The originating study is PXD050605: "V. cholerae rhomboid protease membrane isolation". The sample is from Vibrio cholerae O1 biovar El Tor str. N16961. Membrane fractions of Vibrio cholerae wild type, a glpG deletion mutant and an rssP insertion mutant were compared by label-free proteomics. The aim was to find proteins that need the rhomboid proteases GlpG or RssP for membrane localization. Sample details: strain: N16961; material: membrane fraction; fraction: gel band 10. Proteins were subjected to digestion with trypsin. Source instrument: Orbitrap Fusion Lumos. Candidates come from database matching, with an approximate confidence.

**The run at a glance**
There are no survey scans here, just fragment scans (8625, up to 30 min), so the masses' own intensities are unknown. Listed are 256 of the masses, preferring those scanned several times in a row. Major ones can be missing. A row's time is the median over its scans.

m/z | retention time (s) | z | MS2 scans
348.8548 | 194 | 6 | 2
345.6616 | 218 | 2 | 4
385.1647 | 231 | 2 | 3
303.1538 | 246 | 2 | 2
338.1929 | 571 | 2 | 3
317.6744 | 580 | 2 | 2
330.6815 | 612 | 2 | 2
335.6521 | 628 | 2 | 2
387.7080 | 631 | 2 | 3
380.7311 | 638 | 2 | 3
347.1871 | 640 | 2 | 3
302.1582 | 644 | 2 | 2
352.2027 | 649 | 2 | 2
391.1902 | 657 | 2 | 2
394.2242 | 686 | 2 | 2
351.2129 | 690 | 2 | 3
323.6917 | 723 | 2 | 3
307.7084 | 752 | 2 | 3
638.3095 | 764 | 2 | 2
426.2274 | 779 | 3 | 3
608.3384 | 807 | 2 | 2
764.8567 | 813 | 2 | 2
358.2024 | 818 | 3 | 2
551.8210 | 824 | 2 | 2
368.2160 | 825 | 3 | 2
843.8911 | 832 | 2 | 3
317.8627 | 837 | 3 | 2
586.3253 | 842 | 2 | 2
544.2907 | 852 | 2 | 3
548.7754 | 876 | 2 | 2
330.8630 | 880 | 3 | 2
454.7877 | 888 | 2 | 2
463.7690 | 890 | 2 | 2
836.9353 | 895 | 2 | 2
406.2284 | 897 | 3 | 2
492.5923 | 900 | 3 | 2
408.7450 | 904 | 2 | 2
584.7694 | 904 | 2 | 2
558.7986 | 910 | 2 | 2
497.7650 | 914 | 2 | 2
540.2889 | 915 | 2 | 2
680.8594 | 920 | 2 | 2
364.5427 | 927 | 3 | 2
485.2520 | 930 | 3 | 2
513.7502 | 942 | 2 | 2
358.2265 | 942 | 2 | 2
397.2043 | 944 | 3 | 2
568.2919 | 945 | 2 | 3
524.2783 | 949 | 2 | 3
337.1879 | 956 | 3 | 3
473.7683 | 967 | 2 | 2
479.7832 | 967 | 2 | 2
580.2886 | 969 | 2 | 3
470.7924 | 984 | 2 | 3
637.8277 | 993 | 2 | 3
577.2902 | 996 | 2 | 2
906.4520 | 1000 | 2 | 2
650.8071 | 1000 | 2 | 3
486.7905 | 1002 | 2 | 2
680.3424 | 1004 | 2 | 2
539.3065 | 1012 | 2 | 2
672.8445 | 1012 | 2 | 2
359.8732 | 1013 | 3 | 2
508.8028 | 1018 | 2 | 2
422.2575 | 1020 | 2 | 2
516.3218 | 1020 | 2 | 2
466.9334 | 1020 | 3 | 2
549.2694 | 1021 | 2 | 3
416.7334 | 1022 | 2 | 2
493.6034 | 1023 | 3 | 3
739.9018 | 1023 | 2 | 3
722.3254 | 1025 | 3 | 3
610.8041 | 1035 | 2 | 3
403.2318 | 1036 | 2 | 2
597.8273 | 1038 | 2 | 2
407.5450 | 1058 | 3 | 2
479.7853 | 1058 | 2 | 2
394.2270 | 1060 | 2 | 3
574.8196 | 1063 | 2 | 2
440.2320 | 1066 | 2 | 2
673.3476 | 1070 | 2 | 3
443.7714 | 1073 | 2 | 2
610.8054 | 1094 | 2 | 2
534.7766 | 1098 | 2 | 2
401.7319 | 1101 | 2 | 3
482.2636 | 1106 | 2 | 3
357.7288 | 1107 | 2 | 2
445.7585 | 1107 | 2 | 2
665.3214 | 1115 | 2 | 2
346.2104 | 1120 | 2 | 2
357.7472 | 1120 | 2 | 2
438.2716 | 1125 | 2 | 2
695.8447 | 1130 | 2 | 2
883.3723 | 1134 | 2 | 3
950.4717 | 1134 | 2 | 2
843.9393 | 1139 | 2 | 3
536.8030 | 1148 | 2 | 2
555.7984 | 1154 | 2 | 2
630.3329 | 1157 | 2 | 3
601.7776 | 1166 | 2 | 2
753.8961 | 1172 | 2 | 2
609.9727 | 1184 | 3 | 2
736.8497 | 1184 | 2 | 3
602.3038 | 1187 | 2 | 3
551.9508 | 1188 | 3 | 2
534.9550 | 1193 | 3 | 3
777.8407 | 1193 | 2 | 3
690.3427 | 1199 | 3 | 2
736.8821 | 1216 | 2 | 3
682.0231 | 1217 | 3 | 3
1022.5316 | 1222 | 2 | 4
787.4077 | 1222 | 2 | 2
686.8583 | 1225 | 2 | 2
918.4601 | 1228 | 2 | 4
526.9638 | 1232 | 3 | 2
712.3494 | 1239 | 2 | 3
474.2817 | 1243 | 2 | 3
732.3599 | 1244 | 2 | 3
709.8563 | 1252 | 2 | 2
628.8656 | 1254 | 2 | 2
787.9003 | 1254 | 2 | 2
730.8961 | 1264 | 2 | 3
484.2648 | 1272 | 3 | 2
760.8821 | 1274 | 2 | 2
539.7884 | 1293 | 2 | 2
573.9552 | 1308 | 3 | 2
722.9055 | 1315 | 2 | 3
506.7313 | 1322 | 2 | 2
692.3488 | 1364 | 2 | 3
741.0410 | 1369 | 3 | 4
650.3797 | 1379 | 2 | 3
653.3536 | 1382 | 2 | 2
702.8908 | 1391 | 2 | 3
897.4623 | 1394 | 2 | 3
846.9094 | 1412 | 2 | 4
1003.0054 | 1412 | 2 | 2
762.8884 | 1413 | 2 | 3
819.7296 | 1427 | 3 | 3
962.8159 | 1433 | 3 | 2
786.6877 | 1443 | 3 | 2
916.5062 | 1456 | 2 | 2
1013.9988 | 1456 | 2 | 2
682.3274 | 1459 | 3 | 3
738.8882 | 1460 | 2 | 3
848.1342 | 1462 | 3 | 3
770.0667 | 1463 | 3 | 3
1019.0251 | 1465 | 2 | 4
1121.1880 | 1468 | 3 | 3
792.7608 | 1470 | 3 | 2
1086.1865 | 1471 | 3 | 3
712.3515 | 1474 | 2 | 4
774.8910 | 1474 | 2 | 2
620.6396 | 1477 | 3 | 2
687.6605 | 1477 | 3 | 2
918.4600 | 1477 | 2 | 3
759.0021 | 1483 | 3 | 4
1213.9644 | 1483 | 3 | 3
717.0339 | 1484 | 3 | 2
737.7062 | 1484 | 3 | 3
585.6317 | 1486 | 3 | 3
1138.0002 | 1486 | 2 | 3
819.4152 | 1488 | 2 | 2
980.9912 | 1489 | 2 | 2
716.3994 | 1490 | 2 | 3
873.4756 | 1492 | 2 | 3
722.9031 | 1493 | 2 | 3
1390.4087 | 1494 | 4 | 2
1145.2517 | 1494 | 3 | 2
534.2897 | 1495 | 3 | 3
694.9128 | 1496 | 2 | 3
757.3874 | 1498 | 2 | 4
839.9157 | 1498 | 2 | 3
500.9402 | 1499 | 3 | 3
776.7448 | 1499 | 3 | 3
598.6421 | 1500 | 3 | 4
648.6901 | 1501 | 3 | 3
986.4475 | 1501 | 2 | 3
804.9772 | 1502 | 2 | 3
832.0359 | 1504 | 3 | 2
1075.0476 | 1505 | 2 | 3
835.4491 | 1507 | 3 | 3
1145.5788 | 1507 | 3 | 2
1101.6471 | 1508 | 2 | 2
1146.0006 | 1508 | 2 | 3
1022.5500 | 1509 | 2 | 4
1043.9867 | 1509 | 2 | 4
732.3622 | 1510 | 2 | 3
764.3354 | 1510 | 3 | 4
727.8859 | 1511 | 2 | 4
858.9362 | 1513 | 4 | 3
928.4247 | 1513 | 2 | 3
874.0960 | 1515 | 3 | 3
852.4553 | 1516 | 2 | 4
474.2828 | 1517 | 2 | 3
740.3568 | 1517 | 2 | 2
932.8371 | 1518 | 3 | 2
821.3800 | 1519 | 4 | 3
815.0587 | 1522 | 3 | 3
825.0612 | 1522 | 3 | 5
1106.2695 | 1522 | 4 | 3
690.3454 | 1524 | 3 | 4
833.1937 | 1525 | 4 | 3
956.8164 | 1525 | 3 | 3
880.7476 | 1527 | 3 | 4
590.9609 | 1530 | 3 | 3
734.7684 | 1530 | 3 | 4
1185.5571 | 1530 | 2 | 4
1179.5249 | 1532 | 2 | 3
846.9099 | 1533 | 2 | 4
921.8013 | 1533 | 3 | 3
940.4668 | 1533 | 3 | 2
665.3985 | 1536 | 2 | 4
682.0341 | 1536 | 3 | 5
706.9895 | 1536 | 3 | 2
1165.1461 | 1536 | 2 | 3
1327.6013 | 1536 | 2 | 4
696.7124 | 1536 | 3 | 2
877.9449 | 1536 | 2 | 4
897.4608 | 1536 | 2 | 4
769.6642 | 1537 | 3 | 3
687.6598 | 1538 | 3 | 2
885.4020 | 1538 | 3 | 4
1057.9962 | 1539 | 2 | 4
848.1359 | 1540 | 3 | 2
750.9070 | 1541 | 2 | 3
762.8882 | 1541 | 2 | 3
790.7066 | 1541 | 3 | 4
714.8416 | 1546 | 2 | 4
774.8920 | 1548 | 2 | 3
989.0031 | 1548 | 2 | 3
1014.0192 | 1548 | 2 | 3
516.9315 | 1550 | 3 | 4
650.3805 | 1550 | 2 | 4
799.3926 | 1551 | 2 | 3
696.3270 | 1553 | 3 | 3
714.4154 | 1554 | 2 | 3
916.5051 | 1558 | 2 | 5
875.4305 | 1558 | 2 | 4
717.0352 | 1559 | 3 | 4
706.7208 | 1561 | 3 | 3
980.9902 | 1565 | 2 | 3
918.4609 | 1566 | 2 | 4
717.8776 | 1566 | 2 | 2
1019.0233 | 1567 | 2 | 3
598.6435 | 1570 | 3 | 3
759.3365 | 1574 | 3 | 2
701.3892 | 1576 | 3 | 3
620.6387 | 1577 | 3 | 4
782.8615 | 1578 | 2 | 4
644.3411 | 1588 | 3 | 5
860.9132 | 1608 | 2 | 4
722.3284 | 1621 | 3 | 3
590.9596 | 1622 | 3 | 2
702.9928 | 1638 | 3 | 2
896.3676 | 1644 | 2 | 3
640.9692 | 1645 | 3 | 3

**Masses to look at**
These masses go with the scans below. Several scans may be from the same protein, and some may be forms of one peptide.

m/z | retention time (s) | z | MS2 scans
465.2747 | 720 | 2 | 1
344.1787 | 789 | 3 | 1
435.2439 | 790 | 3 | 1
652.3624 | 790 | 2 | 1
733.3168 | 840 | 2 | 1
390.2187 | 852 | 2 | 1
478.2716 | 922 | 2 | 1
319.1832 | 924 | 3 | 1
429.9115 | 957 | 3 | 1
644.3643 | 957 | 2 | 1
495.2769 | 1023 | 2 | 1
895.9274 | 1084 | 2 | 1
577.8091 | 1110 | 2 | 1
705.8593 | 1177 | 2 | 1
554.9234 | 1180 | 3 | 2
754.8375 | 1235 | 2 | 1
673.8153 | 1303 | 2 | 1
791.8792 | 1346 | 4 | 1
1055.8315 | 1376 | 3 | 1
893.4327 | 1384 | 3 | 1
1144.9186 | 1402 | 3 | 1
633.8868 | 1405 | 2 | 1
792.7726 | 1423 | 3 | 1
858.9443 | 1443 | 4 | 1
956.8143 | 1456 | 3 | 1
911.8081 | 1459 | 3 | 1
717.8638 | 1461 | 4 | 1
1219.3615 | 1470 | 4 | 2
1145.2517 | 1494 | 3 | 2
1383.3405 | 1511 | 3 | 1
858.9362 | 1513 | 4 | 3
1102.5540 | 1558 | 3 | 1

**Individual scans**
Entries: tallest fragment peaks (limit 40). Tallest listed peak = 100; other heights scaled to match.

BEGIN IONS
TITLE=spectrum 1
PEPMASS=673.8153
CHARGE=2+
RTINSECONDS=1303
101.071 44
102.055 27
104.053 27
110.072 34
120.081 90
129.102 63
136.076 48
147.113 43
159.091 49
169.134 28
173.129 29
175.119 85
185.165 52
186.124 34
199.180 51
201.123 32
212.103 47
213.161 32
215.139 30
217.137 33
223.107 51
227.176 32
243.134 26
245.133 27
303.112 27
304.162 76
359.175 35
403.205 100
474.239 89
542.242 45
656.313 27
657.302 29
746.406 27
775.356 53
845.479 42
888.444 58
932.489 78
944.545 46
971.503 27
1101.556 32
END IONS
Best match: FETGM(ox)AWLYGR
Confidence: 60%
Lower-ranked matches: none of these (confidence 40%)
Peak labels: imm(E) 102.055 | imm(M) 104.053 | imm(F) 120.081 | imm(Y) 136.076 | imm(W) 159.091 | y1 175.119
Likely co-fragmented peptide: IMNVLGDAIDER (2+), giving b2 245.133 | y2 304.162 | b3 359.175 | y7 775.356 | y8 888.444 | y10 1101.556

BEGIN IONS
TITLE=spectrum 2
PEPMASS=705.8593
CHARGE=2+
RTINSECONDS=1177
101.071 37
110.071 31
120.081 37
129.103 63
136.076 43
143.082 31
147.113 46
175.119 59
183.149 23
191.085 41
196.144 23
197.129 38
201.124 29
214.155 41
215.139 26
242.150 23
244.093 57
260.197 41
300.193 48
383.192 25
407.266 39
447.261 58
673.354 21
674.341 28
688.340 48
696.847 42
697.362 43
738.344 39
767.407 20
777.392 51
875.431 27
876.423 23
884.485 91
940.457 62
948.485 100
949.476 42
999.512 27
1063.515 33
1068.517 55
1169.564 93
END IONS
Best match: QLTGAYGTVVMDR
Confidence: 90%
Peak labels: a1 101.071 | imm(Y) 136.076 | y1 175.119 | a2 214.155 | b2 242.150 | internal TVV 300.193 | b4-NH3 383.192 | p-H2O²⁺ 696.847 | y7 777.392 | y8 940.457 | y10 1068.517 | y11 1169.564

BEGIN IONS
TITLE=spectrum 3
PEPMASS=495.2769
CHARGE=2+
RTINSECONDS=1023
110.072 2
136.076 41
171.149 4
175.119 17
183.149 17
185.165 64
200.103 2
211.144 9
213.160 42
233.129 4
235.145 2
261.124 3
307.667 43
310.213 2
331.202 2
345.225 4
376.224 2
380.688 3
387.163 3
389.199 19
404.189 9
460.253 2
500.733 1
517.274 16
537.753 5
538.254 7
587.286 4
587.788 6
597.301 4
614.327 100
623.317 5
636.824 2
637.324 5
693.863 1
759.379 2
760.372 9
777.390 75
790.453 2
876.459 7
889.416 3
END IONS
Best match: LVYPINDR
Confidence: 99%
Peak labels: imm(Y) 136.076 | y1 175.119 | internal PI-CO 183.149 | a2 185.165 | internal PI 211.144 | b2 213.160 | internal YP-CO 233.129 | internal YP 261.124 | y5²⁺ 307.667 | b3 376.224 | y6-NH3²⁺ 380.688 | y3-NH3 387.163 | y6²⁺ 389.199 | y3 404.189 | y4 517.274 | y5-NH3 597.301 | y5 614.327 | y6-H2O 759.379 | y6 777.390 | y7 876.459

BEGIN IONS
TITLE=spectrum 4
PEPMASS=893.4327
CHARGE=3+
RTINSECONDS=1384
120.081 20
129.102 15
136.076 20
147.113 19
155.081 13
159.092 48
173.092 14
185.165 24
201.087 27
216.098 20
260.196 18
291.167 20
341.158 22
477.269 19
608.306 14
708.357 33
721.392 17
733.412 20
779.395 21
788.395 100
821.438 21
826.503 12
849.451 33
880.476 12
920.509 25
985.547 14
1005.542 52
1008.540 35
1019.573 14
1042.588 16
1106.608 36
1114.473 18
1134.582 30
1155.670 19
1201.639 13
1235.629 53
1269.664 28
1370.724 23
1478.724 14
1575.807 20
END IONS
Best match: NGNIYTHEGQWAAEVGAFGSTDLLK
Confidence: 90%
Peak labels: imm(F) 120.081 | y1-H2O 129.102 | imm(Y) 136.076 | y1 147.113 | imm(W) 159.092 | y2 260.196 | y7 733.412 | y8 880.476 | y10 1008.540 | b10 1114.473

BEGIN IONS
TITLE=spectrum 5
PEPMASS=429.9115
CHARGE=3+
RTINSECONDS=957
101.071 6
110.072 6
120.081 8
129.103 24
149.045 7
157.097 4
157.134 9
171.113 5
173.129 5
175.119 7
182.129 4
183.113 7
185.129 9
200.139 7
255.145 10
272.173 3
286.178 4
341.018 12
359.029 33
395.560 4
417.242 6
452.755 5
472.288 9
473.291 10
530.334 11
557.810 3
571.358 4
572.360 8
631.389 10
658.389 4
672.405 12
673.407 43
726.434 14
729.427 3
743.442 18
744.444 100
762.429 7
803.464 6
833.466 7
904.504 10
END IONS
Best match: GVQVAAMTNLRK
Confidence: 99%
Peak labels: imm(Q) 101.071 | a2 129.103 | b2 157.097 | y3-NH3²⁺ 200.139 | y8²⁺ 452.755 | y10-NH3²⁺ 557.810 | y5 631.389 | y6 762.429 | y7 833.466 | y8 904.504

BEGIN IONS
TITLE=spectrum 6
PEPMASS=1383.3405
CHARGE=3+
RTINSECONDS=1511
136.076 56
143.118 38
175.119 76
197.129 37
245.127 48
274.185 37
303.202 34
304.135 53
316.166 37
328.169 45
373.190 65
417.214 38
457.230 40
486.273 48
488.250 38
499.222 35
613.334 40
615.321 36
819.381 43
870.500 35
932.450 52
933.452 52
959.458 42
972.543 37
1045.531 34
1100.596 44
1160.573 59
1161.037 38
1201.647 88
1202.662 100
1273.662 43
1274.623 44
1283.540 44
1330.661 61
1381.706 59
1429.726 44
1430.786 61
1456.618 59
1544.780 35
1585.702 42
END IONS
Best match: TGVNYFHIIDLGVADLVPFAGISYQSSDYNNYYFGVK picked at isotope +1
Confidence: 45%
Lower-ranked matches: TGVNYFHIIDLGVADLVPFAGISYQ(deam)SSDYNNYYFGVK (confidence 25%); TGVNYFHIIDLGVADLVPFAGISYQSSDYN(deam)NYYFGVK (confidence 10%); TGVNYFHIIDLGVADLVPFAGISYQSSDYNN(deam)YYFGVK (confidence 5%)
The extra dalton could be deamidation or an isotope peak.
Peak labels (top candidate): imm(Y) 136.076 | y3 303.202 | internal PFA 316.166 | internal PFAGI 486.273 | y5 613.334 | b7 819.381 | b8 932.450 | b8+i 933.452 | b9 1045.531 | b21²⁺ 1100.596 | b10 1160.573 | b11 1273.662 | b12 1330.661 | b13 1429.726 | y12 1456.618

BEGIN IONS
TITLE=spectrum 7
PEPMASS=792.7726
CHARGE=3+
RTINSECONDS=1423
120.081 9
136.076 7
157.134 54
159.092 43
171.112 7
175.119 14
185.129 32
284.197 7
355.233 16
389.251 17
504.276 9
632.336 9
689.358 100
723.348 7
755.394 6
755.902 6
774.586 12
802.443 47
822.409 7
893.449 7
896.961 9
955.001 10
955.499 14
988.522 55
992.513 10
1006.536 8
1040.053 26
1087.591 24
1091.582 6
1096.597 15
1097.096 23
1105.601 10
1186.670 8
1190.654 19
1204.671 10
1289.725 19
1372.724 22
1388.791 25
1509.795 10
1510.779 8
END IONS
Best match: AIIGLVQATHGEVVWLGQDLTR
Confidence: 99%
Peak labels: a2 157.134 | imm(W) 159.092 | internal IG 171.112 | y1 175.119 | b2 185.129 | internal IIG 284.197 | b4 355.233 | y3 389.251 | y4 504.276 | y5 632.336 | y6 689.358 | y13²⁺ 755.394 | y13²⁺+i 755.902 | y7 802.443 | y16-NH3²⁺ 896.961 | y17²⁺ 955.001 | y17²⁺+i 955.499 | y8 988.522 | y19²⁺ 1040.053 | y9 1087.591 | y20²⁺ 1096.597 | y20²⁺+i 1097.096 | y10 1186.670 | b12 1190.654 | b13 1289.725 | y12 1372.724 | b14 1388.791 | y13 1509.795

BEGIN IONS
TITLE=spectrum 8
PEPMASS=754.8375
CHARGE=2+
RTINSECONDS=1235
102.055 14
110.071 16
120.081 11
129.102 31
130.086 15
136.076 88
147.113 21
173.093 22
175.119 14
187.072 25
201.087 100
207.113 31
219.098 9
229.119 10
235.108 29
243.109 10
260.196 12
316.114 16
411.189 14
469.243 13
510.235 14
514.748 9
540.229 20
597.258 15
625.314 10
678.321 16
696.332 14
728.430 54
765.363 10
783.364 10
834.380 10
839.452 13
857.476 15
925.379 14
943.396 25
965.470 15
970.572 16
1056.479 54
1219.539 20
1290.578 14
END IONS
Best match: GSDIHSVSC(cam)LYAEA
Confidence: 99%
Peak labels: imm(E) 102.055 | imm(H) 110.071 | imm(Y) 136.076 | y2-H2O 201.087 | internal YA-CO 207.113 | y2 219.098 | internal DI 229.119 | internal YA 235.108 | b5 510.235 | b6 597.258 | b7-H2O 678.321 | b7 696.332 | b8 783.364 | b9-H2O 925.379 | b9 943.396 | b10 1056.479 | b11 1219.539 | b12 1290.578

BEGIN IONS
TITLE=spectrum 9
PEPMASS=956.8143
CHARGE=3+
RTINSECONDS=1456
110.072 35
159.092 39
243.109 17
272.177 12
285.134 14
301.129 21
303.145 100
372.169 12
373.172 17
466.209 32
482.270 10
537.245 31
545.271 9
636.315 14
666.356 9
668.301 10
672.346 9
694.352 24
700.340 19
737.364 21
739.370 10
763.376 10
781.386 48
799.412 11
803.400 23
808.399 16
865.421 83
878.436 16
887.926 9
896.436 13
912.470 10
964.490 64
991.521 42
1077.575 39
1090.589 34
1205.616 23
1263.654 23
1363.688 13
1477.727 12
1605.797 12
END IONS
Best match: LGSDIAHSPIVDSANQWLVGATVAYHF
Confidence: 99%
Peak labels: imm(H) 110.072 | imm(W) 159.092 | internal NQ 243.109 | y2-H2O 285.134 | internal YH 301.129 | y2 303.145 | internal AYH 372.169 | b4 373.172 | y3 466.209 | y4 537.245 | y5 636.315 | a7 666.356 | b7 694.352 | y6 737.364 | b15²⁺ 739.370 | b8-H2O 763.376 | b8 781.386 | b16²⁺ 803.400 | y7 808.399 | y8 865.421 | b9 878.436 | b17-NH3²⁺ 887.926 | b17²⁺ 896.436 | y9 964.490 | b10 991.521 | y10 1077.575 | b11 1090.589 | b12 1205.616 | y11 1263.654 | b14 1363.688 | b15 1477.727 | b16 1605.797

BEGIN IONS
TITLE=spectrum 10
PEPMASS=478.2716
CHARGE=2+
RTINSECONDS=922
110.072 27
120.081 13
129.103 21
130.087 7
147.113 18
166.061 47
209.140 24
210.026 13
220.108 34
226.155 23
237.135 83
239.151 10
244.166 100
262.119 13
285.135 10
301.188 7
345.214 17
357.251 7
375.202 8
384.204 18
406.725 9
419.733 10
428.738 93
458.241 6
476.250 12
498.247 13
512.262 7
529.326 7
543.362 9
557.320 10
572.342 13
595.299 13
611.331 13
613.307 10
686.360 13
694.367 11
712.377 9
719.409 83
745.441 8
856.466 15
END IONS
Best match: VHFNITPK
Confidence: 99%
Peak labels: imm(H) 110.072 | imm(F) 120.081 | y1-H2O 129.103 | y1-NH3 130.087 | y1 147.113 | a2 209.140 | y2-H2O 226.155 | b2 237.135 | y2 244.166 | internal FN 262.119 | internal HF 285.135 | y3 345.214 | internal FNI 375.202 | b3 384.204 | y7-H2O²⁺ 419.733 | y7²⁺ 428.738 | internal FNIT 476.250 | b4 498.247 | internal HFNI 512.262 | y5 572.342 | b5 611.331 | b6-H2O 694.367 | b6 712.377 | y6 719.409 | y7 856.466

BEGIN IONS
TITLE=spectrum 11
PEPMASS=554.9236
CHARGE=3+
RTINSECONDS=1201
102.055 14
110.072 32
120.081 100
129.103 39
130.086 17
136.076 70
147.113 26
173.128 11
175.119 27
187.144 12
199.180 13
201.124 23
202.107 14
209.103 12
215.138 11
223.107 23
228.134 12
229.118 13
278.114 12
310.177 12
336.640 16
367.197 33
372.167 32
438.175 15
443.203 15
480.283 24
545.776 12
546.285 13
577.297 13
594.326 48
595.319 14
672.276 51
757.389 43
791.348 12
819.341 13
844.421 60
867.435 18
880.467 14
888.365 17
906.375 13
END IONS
Best match: AYHAGGDFSYNLGYK
Confidence: 99%
Peak labels: imm(H) 110.072 | imm(F) 120.081 | y1-H2O 129.103 | y1-NH3 130.086 | imm(Y) 136.076 | y1 147.113 | internal HA 209.103 | internal NL 228.134 | internal YN 278.114 | y2 310.177 | b7²⁺ 336.640 | y3 367.197 | b3 372.167 | b4 443.203 | y4 480.283 | y5-NH3 577.297 | y5 594.326 | b7 672.276 | y6 757.389 | a8 791.348 | b8 819.341 | y7 844.421 | b9-H2O 888.365 | b9 906.375

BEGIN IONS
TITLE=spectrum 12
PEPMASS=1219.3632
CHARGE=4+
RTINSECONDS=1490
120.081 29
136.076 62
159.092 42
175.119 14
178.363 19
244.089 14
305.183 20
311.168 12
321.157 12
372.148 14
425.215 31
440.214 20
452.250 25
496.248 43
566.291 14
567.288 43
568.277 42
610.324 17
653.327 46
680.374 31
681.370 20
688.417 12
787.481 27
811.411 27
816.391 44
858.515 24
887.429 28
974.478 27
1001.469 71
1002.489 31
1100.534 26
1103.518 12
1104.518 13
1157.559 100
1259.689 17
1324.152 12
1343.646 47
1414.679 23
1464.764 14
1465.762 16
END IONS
Best match: not identified

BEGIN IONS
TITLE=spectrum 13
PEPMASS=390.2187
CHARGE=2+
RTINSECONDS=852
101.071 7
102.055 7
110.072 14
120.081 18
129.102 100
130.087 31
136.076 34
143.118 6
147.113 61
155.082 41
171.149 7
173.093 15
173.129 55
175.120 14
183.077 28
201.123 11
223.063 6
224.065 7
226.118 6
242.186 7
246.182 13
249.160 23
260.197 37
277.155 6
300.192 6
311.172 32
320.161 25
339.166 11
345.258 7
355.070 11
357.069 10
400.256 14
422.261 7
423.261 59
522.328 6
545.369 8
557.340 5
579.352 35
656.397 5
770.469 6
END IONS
Best match: EAGVYLK
Confidence: 99%
Peak labels: a1 102.055 | y1-H2O 129.102 | y1-NH3 130.087 | imm(Y) 136.076 | y1 147.113 | a2 173.093 | b2-H2O 183.077 | y2-H2O 242.186 | internal YL-CO 249.160 | y2 260.197 | internal YL 277.155 | internal GVY 320.161 | b4-H2O 339.166 | y3 423.261 | y4 522.328 | y5 579.352

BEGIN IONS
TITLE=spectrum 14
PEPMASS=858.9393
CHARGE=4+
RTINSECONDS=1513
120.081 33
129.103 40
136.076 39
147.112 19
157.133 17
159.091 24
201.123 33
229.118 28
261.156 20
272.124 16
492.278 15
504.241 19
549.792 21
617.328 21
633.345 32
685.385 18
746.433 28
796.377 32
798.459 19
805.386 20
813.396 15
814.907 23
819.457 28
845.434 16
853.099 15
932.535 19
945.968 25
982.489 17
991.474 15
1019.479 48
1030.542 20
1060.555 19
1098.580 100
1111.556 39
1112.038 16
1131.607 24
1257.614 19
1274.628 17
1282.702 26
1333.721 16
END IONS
Best match: KATVDLGLNADIALGDGTVSTYFQHDILNENK
Confidence: 90%
Peak labels: imm(F) 120.081 | y1-H2O 129.103 | imm(Y) 136.076 | y1 147.112 | internal TV 201.123 | internal DL 229.118 | y2 261.156 | b10²⁺ 492.278 | y4 504.241 | b11²⁺ 549.792 | y5 617.328 | b13-NH3²⁺ 633.345 | b7 685.385 | y13-NH3²⁺ 796.377 | b8 798.459 | y7 845.434 | y8 982.489 | y18²⁺ 1019.479 | b11 1098.580 | y20²⁺ 1111.556 | y10 1257.614 | b13 1282.702

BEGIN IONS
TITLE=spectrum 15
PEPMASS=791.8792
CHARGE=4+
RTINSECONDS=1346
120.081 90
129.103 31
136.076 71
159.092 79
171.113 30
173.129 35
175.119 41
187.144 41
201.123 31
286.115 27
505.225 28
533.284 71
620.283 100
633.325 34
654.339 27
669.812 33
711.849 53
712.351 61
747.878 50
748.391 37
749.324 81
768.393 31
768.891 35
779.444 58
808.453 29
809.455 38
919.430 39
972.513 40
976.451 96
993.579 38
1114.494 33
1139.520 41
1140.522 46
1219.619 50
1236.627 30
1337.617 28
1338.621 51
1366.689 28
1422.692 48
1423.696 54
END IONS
Against scan 4, the neutral mass is about 486.21 Da heavier. Recurring here: that scan's b10. Shifted by that mass: scan 4's y1 to 633.325 (y5 here), y7 to 1219.619 (y11 here), y8 to 1366.689 (y12 here).
Best match: NGNIYTHEGQWAAEVGAFGSTDLLKDQDK
Confidence: 90%
Peak labels: imm(F) 120.081 | y1-H2O 129.103 | imm(Y) 136.076 | imm(W) 159.092 | b3 286.115 | y4 505.225 | y5 633.325 | y14²⁺ 747.878 | b10 1114.494 | y11 1219.619 | y12 1366.689

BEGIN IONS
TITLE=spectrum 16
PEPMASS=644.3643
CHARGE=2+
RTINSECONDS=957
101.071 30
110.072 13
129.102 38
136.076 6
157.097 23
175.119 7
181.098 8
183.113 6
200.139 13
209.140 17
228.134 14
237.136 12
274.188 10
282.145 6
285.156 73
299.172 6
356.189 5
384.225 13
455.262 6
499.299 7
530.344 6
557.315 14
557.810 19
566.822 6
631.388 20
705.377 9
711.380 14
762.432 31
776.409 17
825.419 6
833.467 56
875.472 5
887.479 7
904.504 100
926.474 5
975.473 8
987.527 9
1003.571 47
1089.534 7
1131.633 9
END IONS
The same neutral mass as scan 5, at another charge and at about the same time. Recurring here: scan 5's b2, y5, y6, y7 and y8.
Best match: GVQVAAMTNLRK
Confidence: 99%
Peak labels: imm(Q) 101.071 | a2 129.102 | b2 157.097 | internal VQ-CO 200.139 | internal VQ 228.134 | b3 285.156 | internal QVA 299.172 | b4 384.225 | b5 455.262 | y4 530.344 | y10-H2O²⁺ 557.315 | y10-NH3²⁺ 557.810 | y5 631.388 | y6 762.432 | y7 833.467 | y8-NH3 887.479 | y8 904.504 | y9 1003.571 | y10 1131.633
Likely co-fragmented peptide: QAYTNPDNPLR (2+), giving y1 175.119 | y4 499.299 | y6 711.380 | y7 825.419 | y8 926.474 | y9 1089.534

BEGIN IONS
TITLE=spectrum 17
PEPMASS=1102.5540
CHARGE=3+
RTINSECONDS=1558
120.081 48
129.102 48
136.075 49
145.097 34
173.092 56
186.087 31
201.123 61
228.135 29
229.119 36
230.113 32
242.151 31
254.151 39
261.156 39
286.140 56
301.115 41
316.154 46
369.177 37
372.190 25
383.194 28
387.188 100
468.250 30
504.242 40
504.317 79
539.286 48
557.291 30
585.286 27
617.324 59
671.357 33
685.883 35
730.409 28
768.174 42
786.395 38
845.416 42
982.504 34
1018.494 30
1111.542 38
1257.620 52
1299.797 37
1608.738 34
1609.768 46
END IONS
Best match: ATVDLGLNADIALGN(deam)GTVSTYFQHDILNENK picked at isotope +1
Confidence: 55%
Lower-ranked matches: ATVDLGLNADIALGDGTVSTYFQHDILNENK picked at isotope +1 (confidence 25%); ATVDLGLNADIALGNGTVSTYFQHDILNENK picked at isotope +2 (confidence 5%)
Peak labels (top candidate): imm(F) 120.081 | y1-H2O 129.102 | imm(Y) 136.075 | a2 145.097 | b2 173.092 | internal NA 186.087 | internal TV 201.123 | internal LN 228.135 | internal DL 229.119 | internal ALG 242.151 | b3-H2O 254.151 | y2 261.156 | internal DLG 286.140 | internal NAD 301.115 | b4-H2O 369.177 | y3-H2O 372.190 | b4 387.188 | y4 504.242 | b6-H2O 539.286 | b6 557.291 | y5 617.324 | y6 730.409 | y14-H2O²⁺ 845.416 | y8 982.504 | y20²⁺ 1111.542 | y10 1257.620

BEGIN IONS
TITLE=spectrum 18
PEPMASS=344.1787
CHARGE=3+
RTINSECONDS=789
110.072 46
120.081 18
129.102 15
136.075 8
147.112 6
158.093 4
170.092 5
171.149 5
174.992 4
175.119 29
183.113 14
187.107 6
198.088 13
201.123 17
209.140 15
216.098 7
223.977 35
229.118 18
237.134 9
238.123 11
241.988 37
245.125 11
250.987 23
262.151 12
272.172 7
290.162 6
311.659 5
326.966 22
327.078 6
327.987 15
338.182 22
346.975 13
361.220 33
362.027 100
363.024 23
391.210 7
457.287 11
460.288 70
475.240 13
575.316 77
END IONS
Best match: HVATFHYR
Confidence: 99%
Peak labels: imm(H) 110.072 | imm(F) 120.081 | imm(Y) 136.075 | y1-NH3 158.093 | y1 175.119 | a2 209.140 | b2 237.134 | y3²⁺ 238.123 | b3-H2O 290.162 | y4²⁺ 311.659 | y2 338.182 | b4-H2O 391.210 | y3 475.240

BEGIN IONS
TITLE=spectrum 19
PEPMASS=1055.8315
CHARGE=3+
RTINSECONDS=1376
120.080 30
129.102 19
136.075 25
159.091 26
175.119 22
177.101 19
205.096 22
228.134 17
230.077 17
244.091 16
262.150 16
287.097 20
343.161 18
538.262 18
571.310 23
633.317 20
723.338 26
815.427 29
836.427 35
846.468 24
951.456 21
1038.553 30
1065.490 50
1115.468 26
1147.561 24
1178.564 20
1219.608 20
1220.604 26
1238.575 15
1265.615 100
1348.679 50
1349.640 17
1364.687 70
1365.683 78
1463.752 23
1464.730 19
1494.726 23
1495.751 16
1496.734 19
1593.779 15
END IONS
Best match: NGNIYTHEGEWAAEVGAFGSTDLLKDQDK
Confidence: 60%
Lower-ranked matches: none of these (confidence 40%)
Peak labels: imm(F) 120.080 | y1-H2O 129.102 | imm(Y) 136.075 | imm(W) 159.091 | internal VGA 228.134 | y5 633.317 | b10 1115.468 | y11 1219.608 | y11+i 1220.604 | y12-H2O 1348.679 | y12-NH3 1349.640 | y14 1494.726
Likely co-fragmented peptide: GFEADQVVSINDLGQFESR (2+), giving y1 175.119 | b2 205.096 | y2 262.150 | y4 538.262 | y6 723.338 | y7 836.427 | y8 951.456 | y9 1065.490 | y11 1265.615 | y12 1364.687 | y13 1463.752

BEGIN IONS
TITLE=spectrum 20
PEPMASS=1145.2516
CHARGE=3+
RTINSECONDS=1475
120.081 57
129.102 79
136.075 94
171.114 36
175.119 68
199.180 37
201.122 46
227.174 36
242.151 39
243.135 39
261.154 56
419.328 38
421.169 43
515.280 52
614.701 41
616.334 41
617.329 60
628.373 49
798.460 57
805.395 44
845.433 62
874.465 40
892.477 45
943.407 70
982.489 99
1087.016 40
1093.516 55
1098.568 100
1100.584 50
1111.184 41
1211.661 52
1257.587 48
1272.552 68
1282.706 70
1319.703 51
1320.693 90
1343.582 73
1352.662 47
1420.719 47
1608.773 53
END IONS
Best match: KATVDLGLNADIALGN(deam)GTVSTYFQHDILNENK picked at isotope +1
Confidence: 45%
Lower-ranked matches: KATVDLGLNADIALGDGTVSTYFQHDILNENK picked at isotope +1 (confidence 20%); KATVDLGLNADIALGNGTVSTYFQHDILNENK picked at isotope +2 (confidence 20%)
Peak labels (top candidate): imm(F) 120.081 | y1-H2O 129.102 | imm(Y) 136.075 | internal LG 171.114 | internal IL-CO 199.180 | internal TV 201.122 | internal IL 227.174 | internal ALG 242.151 | y2 261.154 | b5 515.280 | y5 617.329 | b6 628.373 | b8 798.460 | y7 845.433 | y8 982.489 | y9-NH3 1093.516 | b11 1098.568 | b12 1211.661 | b13 1282.706 | y13 1608.773

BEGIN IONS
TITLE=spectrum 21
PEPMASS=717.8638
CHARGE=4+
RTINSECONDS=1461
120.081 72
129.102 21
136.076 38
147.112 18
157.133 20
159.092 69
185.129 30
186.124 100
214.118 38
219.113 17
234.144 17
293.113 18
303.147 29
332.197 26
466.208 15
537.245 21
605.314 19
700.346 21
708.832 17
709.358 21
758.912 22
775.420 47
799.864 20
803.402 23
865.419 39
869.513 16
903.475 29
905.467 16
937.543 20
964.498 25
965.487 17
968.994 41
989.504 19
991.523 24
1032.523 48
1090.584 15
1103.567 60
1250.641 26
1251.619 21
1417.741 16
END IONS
The same neutral mass as scan 9, in a different charge state and at about the same time. Shared peaks include scan 9's b10, b11, b16²⁺, y2, y3, y4, y8 and y9.
Best match: LGSDIAHSPIVDSANQWLVGATVAYHF
Confidence: 90%
Peak labels: imm(F) 120.081 | imm(Y) 136.076 | imm(W) 159.092 | y2 303.147 | y3 466.208 | y4 537.245 | b16²⁺ 803.402 | y8 865.419 | y9 964.498 | b10 991.523 | b11 1090.584

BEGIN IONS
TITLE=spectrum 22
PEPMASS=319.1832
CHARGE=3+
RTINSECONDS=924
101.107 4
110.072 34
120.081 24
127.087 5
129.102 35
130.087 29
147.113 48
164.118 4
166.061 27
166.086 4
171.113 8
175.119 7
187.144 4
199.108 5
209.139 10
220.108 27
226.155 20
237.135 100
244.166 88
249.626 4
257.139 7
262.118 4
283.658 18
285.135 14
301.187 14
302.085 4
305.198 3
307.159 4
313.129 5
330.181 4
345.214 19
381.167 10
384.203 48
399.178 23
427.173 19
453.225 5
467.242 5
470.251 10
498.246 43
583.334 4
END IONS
Same neutral mass as scan 10, at another charge and at about the same time. Recurring here: scan 10's b2, b3, b4, y1, y2 and y3.
Best match: VHFNITPK
Confidence: 99%
Peak labels: imm(K) 101.107 | imm(H) 110.072 | imm(F) 120.081 | y1-H2O 129.102 | y1-NH3 130.087 | y1 147.113 | internal TP-CO 171.113 | internal TP 199.108 | a2 209.139 | y2-H2O 226.155 | b2 237.135 | y2 244.166 | b4²⁺ 249.626 | internal HF-CO 257.139 | internal FN 262.118 | internal HF 285.135 | y3 345.214 | b3 384.203 | internal HFN 399.178 | a4 470.251 | b4 498.246

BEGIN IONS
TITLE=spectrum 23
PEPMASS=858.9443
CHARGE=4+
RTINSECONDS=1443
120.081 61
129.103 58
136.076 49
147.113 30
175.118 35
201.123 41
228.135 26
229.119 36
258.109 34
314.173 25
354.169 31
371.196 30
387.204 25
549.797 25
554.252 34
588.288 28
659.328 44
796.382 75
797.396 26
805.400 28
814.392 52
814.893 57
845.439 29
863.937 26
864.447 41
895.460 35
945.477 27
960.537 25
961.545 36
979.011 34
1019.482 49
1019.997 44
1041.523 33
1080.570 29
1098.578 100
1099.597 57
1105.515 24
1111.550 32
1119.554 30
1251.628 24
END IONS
Same precursor as scan 14. The peaks in common include that scan's b11, b11²⁺, y1, y7, y18²⁺ and y20²⁺.
Best match: KATVDLGLNADIALGDGTVSTYFQHDILNENK
Confidence: 55%
Lower-ranked matches: none of these (confidence 45%)
Peak labels: imm(F) 120.081 | y1-H2O 129.103 | imm(Y) 136.076 | y1 147.113 | internal ADIA 371.196 | b11²⁺ 549.797 | y13-NH3²⁺ 796.382 | y7 845.439 | y18²⁺ 1019.482 | b11-H2O 1080.570 | b11 1098.578 | y20²⁺ 1111.550

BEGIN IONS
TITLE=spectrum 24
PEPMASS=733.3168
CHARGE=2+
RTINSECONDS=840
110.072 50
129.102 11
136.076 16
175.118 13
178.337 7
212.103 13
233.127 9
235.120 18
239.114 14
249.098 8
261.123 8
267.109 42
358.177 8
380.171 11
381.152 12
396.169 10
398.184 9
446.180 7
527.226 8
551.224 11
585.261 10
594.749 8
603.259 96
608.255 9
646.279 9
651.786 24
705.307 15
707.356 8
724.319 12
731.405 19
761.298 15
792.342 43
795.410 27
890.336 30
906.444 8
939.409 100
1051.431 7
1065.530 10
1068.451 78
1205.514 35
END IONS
Best match: YPHEFSGGQC(cam)QR
Confidence: 99%
Peak labels: imm(H) 110.072 | imm(Y) 136.076 | y1 175.118 | a2 233.127 | internal PH 235.120 | internal HE-CO 239.114 | internal HE-H2O 249.098 | b2 261.123 | internal HE 267.109 | b3-H2O 380.171 | b3 398.184 | y3-NH3 446.180 | b4 527.226 | y10-NH3²⁺ 594.749 | y10²⁺ 603.259 | y11²⁺ 651.786 | y6 705.307 | p-H2O²⁺ 724.319 | y7 792.342 | y8 939.409 | y9-NH3 1051.431 | y9 1068.451 | y10 1205.514

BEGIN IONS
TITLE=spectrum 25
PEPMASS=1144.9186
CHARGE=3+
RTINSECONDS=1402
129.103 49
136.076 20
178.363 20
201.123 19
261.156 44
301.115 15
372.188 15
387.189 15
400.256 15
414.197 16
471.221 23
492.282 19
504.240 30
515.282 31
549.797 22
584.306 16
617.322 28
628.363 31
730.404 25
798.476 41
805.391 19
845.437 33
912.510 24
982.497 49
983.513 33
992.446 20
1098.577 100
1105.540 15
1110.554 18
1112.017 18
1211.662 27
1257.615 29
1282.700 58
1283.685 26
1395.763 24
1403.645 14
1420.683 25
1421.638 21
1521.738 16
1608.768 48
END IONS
The same neutral mass as scan 14, in a different charge state, but 2 min earlier. Recurring here: scan 14's b11²⁺, b13, y2, y4, y5, y7, y8 and y10.
Best match: KATVDLGLNADIALGDGTVSTYFQHDILNENK
Confidence: 80%
Lower-ranked matches: KATVDLGLNADIALGNGTVSTYFQHDILNENK picked at isotope +1 (confidence 15%)
The fragments do not clearly separate these candidates.
Peak labels (top candidate): y1-H2O 129.103 | imm(Y) 136.076 | internal TV 201.123 | y2 261.156 | internal NAD 301.115 | y3-H2O 372.188 | internal ATVD 387.189 | b4 400.256 | internal LNAD 414.197 | internal LNEN 471.221 | b10²⁺ 492.282 | y4 504.240 | b5 515.282 | b11²⁺ 549.797 | y5 617.322 | b6 628.363 | y6 730.404 | b8 798.476 | y7 845.437 | b9 912.510 | y8 982.497 | b11 1098.577 | y9 1110.554 | b12 1211.662 | y10 1257.615 | b13 1282.700 | b14 1395.763 | y11-NH3 1403.645 | y11 1420.683 | y12 1521.738 | y13 1608.768

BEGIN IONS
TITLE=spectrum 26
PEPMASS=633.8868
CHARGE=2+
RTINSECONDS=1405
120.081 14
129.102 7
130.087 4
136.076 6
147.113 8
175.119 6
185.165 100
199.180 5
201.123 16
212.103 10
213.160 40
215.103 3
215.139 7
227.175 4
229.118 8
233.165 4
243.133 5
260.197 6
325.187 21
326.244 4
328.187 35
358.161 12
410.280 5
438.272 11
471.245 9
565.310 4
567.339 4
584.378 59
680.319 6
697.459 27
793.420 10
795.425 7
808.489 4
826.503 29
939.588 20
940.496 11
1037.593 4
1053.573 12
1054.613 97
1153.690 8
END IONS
Best match: LVDLELPNILK
Confidence: 99%
Peak labels: y1-H2O 129.102 | y1-NH3 130.087 | y1 147.113 | a2 185.165 | internal IL-CO 199.180 | internal DL-CO 201.123 | internal PN 212.103 | b2 213.160 | internal VD 215.103 | internal LE-CO 215.139 | internal IL 227.175 | internal DL 229.118 | internal LE 243.133 | y2 260.197 | internal LPN 325.187 | b3 328.187 | internal DLE 358.161 | internal LPNI 438.272 | internal DLEL 471.245 | y5 584.378 | y6 697.459 | y7-H2O 808.489 | y7 826.503 | y8 939.588 | y9-NH3 1037.593 | y9 1054.613 | y10 1153.690

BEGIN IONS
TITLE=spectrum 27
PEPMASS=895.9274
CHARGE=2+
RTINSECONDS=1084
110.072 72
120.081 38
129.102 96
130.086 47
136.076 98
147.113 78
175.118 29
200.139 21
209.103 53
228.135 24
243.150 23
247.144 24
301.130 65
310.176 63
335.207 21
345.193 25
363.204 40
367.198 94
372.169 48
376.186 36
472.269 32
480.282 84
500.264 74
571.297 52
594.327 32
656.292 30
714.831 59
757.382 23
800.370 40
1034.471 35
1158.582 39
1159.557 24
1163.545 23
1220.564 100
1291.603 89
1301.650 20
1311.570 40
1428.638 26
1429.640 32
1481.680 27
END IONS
Relative to scan 11, this peptide measures about 128.09 Da heavier. Shared peaks include that scan's y1, y2, y3, y4, y5 and y6. Shifted by that mass: that scan's b3 to 500.264 (b4 here), b4 to 571.297 (b5 here), b7 to 800.370 (b8 here), b9 to 1034.471 (b10 here).
Best match: KAYHAGGDFSYNLGYK
Confidence: 99%
Peak labels: imm(H) 110.072 | imm(F) 120.081 | y1-H2O 129.102 | y1-NH3 130.086 | imm(Y) 136.076 | y1 147.113 | b2 200.139 | internal HA 209.103 | internal NL 228.135 | internal YH 301.130 | y2 310.176 | a3 335.207 | b3-H2O 345.193 | b3 363.204 | y3 367.198 | internal AYH 372.169 | a4 472.269 | y4 480.282 | b4 500.264 | b5 571.297 | y5 594.327 | b12²⁺ 656.292 | y13²⁺ 714.831 | y6 757.382 | b8 800.370 | b10 1034.471 | y10 1163.545 | y11 1220.564 | y12 1291.603 | b12 1311.570 | y13 1428.638 | y13+i 1429.640 | b14 1481.680

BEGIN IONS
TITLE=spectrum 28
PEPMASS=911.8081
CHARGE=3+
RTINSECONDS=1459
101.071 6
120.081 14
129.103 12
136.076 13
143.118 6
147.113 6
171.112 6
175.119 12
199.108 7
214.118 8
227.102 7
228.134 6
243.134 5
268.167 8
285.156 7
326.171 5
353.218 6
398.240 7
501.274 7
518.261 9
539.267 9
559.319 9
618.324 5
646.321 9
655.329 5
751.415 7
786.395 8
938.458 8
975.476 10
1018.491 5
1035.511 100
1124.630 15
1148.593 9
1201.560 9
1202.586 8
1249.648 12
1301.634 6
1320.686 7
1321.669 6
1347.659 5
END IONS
Best match: AAAFEGVLTDPEVLATLPTYDEAIAR
Confidence: 90%
Peak labels: imm(F) 120.081 | imm(Y) 136.076 | internal PT-CO 171.112 | y1 175.119 | internal PT 199.108 | b3 214.118 | internal PE 227.102 | internal PEV 326.171 | y9²⁺ 518.261 | y5 559.319 | a7 618.324 | b7 646.321 | y8 938.458 | b10 975.476 | y9-NH3 1018.491 | y9 1035.511 | y10 1148.593 | b12 1201.560 | y11 1249.648 | y12 1320.686

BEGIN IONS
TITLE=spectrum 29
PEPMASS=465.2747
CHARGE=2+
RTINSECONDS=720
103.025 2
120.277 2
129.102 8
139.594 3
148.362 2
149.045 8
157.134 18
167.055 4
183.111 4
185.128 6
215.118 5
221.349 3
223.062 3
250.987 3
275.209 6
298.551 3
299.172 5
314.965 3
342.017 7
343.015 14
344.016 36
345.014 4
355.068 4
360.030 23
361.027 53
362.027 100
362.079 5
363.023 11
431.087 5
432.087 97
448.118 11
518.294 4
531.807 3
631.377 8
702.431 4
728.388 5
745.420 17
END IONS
Best match: ALNLQDKK
Confidence: 90%
Peak labels: y1-H2O 129.102 | a2 157.134 | b2 185.128 | y2 275.209 | b3 299.172 | y4 518.294 | y5 631.377 | y6-NH3 728.388 | y6 745.420

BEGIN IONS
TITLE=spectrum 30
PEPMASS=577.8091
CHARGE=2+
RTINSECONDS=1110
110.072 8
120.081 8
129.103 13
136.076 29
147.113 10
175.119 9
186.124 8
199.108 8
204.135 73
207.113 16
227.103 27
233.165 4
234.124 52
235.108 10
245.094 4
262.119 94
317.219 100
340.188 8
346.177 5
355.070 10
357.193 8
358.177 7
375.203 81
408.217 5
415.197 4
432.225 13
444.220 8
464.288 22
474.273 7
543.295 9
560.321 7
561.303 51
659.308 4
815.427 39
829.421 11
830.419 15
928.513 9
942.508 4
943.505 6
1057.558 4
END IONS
Best match: PELPEVEVSR
Confidence: 90%
Peak labels: y1 175.119 | a2 199.108 | b2 227.103 | b3 340.188 | y7²⁺ 408.217 | y7 815.427 | y8 928.513 | y9 1057.558
Likely co-fragmented peptide: YAEVADHLGLSQPGDR (3+), giving b2 235.108 | y4 444.220 | y6 659.308 | y8 829.421 | y9 942.508

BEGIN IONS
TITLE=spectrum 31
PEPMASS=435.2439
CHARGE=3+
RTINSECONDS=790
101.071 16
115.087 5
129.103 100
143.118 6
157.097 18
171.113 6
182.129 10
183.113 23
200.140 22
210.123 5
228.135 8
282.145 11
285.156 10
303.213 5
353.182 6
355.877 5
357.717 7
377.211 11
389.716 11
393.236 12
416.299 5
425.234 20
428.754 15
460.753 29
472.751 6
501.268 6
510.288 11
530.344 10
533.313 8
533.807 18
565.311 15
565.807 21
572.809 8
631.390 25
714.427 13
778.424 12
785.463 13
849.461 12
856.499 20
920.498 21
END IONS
Against scan 16, this peptide measures about 16.00 Da heavier. Recurring here: scan 16's b2, b3, y4 and y5. Moved by the same mass: that scan's y6 to 778.424, y7 to 849.461, y8 to 920.498.
Best match: GVQVAAM(ox)TNLRK
Confidence: 99%
Peak labels: imm(Q) 101.071 | a2 129.103 | internal VA-CO 143.118 | b2 157.097 | internal VA 171.113 | y3-NH3²⁺ 200.140 | internal VQ 228.135 | b3 285.156 | y2 303.213 | y6-CH4SO²⁺ 357.717 | y6²⁺ 389.716 | y7-CH4SO²⁺ 393.236 | y3 416.299 | y7²⁺ 425.234 | y8-CH4SO²⁺ 428.754 | y8²⁺ 460.753 | y9²⁺ 510.288 | y4 530.344 | y10-H2O²⁺ 565.311 | y10-NH3²⁺ 565.807 | y5 631.390 | y6-CH4SO 714.427 | y6 778.424 | y7-CH4SO 785.463 | y7 849.461 | y8-CH4SO 856.499 | y8 920.498

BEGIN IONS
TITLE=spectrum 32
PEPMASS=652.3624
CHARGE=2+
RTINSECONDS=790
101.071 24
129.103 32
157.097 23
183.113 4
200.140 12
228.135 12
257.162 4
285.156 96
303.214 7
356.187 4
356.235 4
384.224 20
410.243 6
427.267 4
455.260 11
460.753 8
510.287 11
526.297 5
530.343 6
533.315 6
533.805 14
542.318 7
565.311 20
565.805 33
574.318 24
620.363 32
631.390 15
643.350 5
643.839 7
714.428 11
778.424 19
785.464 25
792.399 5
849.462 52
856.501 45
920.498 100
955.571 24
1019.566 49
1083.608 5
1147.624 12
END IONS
Same neutral mass as scan 31, at another charge and at about the same time. The peaks in common include that scan's y2, y4, y5, y6, y7, y8, y8²⁺ and y9²⁺.
Best match: GVQVAAM(ox)TNLRK
Confidence: 99%
Peak labels: imm(Q) 101.071 | a2 129.103 | b2 157.097 | internal VQ-CO 200.140 | internal VQ 228.135 | a3 257.162 | b3 285.156 | y2 303.214 | b4 384.224 | a5 427.267 | b5 455.260 | y8²⁺ 460.753 | y9²⁺ 510.287 | b6 526.297 | y4 530.343 | y10-CH4SO²⁺ 542.318 | y10-H2O²⁺ 565.311 | y10-NH3²⁺ 565.805 | y10²⁺ 574.318 | p-CH4SO²⁺ 620.363 | y5 631.390 | p-H2O²⁺ 643.350 | y6-CH4SO 714.428 | y6 778.424 | y7-CH4SO 785.464 | y7 849.462 | y8-CH4SO 856.501 | y8 920.498 | y9-CH4SO 955.571 | y9 1019.566 | y10 1147.624

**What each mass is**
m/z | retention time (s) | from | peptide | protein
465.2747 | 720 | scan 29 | ALNLQDKK | rplJ
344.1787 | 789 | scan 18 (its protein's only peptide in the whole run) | HVATFHYR | P-type Cu(2+) transporter (Q9KS24) (rests on one peptide)
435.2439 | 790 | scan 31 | GVQVAAM(ox)TNLRK | rplJ
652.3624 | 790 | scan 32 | GVQVAAM(ox)TNLRK | rplJ
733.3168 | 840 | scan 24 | YPHEFSGGQC(cam)QR | Oligopeptide ABC transporter, ATP-binding protein (Q9KT10)
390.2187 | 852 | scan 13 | EAGVYLK | rplJ
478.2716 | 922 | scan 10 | VHFNITPK | Oligopeptide ABC transporter, ATP-binding protein (Q9KT10)
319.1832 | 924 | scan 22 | VHFNITPK | Oligopeptide ABC transporter, ATP-binding protein (Q9KT10)
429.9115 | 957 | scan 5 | GVQVAAMTNLRK | rplJ
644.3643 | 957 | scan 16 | GVQVAAMTNLRK | rplJ
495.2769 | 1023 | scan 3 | LVYPINDR | ompV
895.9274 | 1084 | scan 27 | KAYHAGGDFSYNLGYK | ompV
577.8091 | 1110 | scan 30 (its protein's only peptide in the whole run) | PELPEVEVSR | mutM (rests on one peptide)
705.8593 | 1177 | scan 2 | QLTGAYGTVVMDR | glmS
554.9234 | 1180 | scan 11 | AYHAGGDFSYNLGYK | ompV
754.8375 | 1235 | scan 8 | GSDIHSVSC(cam)LYAEA | Oligopeptide ABC transporter, ATP-binding protein (Q9KT10)
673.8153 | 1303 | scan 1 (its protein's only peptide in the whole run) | FETGM(ox)AWLYGR (uncertain) | Sel1 repeat family protein (Q9KKS4), if the peptide is right (rests on one peptide)
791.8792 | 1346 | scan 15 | NGNIYTHEGQWAAEVGAFGSTDLLKDQDK | ompV
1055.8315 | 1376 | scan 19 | NGNIYTHEGEWAAEVGAFGSTDLLKDQDK (uncertain) | ompV (or a close relative), if the peptide is right
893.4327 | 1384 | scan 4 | NGNIYTHEGQWAAEVGAFGSTDLLK | ompV
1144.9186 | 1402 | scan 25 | KATVDLGLNADIALGDGTVSTYFQHDILNENK (uncertain) | ompV, if the peptide is right
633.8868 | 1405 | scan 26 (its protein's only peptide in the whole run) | LVDLELPNILK | Methyl-accepting chemotaxis protein (Q9KMZ0) (rests on one peptide)
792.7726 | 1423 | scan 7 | AIIGLVQATHGEVVWLGQDLTR | Oligopeptide ABC transporter, ATP-binding protein (Q9KT10)
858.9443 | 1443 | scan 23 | KATVDLGLNADIALGDGTVSTYFQHDILNENK (uncertain) | ompV, if the peptide is right
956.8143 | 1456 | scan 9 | LGSDIAHSPIVDSANQWLVGATVAYHF | ompV
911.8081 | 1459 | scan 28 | AAAFEGVLTDPEVLATLPTYDEAIAR | rplJ
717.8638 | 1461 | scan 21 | LGSDIAHSPIVDSANQWLVGATVAYHF | ompV
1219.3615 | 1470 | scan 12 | unknown | -
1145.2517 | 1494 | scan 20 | KATVDLGLNADIALGN(deam)GTVSTYFQHDILNENK picked at isotope +1 (only a guess) | a variant or close relative of ompV, if the peptide is right
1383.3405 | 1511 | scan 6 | TGVNYFHIIDLGVADLVPFAGISYQSSDYNNYYFGVK picked at isotope +1 (uncertain) | ompV
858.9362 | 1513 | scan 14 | KATVDLGLNADIALGDGTVSTYFQHDILNENK | ompV
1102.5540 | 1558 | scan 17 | ATVDLGLNADIALGN(deam)GTVSTYFQHDILNENK picked at isotope +1 (uncertain) | a variant or close relative of ompV, if the peptide is right

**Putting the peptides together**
- Scans 3, 4, 6, 9, 11, 14, 15, 21 and 27: 8 peptides of Outer membrane protein OmpV (ompV, P06111). These scans cover residues 26-54, 116-147, 151-187, 196-219 and 231-257 of its 257 residues. Scans 17, 19, 20, 23 and 25 may belong here too.
- Scans 5, 13, 16, 28, 29, 31 and 32: 4 peptides of Large ribosomal subunit protein uL10 (rplJ, Q9KV32). These scans cover residues 2-9, 32-43, 47-53 and 110-135 of its 162 residues.
- Scans 7, 8, 10, 22 and 24: 4 peptides of Oligopeptide ABC transporter, ATP-binding protein (VC_1095, Q9KT10). These scans cover residues 22-29, 72-93, 164-175 and 323-336 of its 336 residues.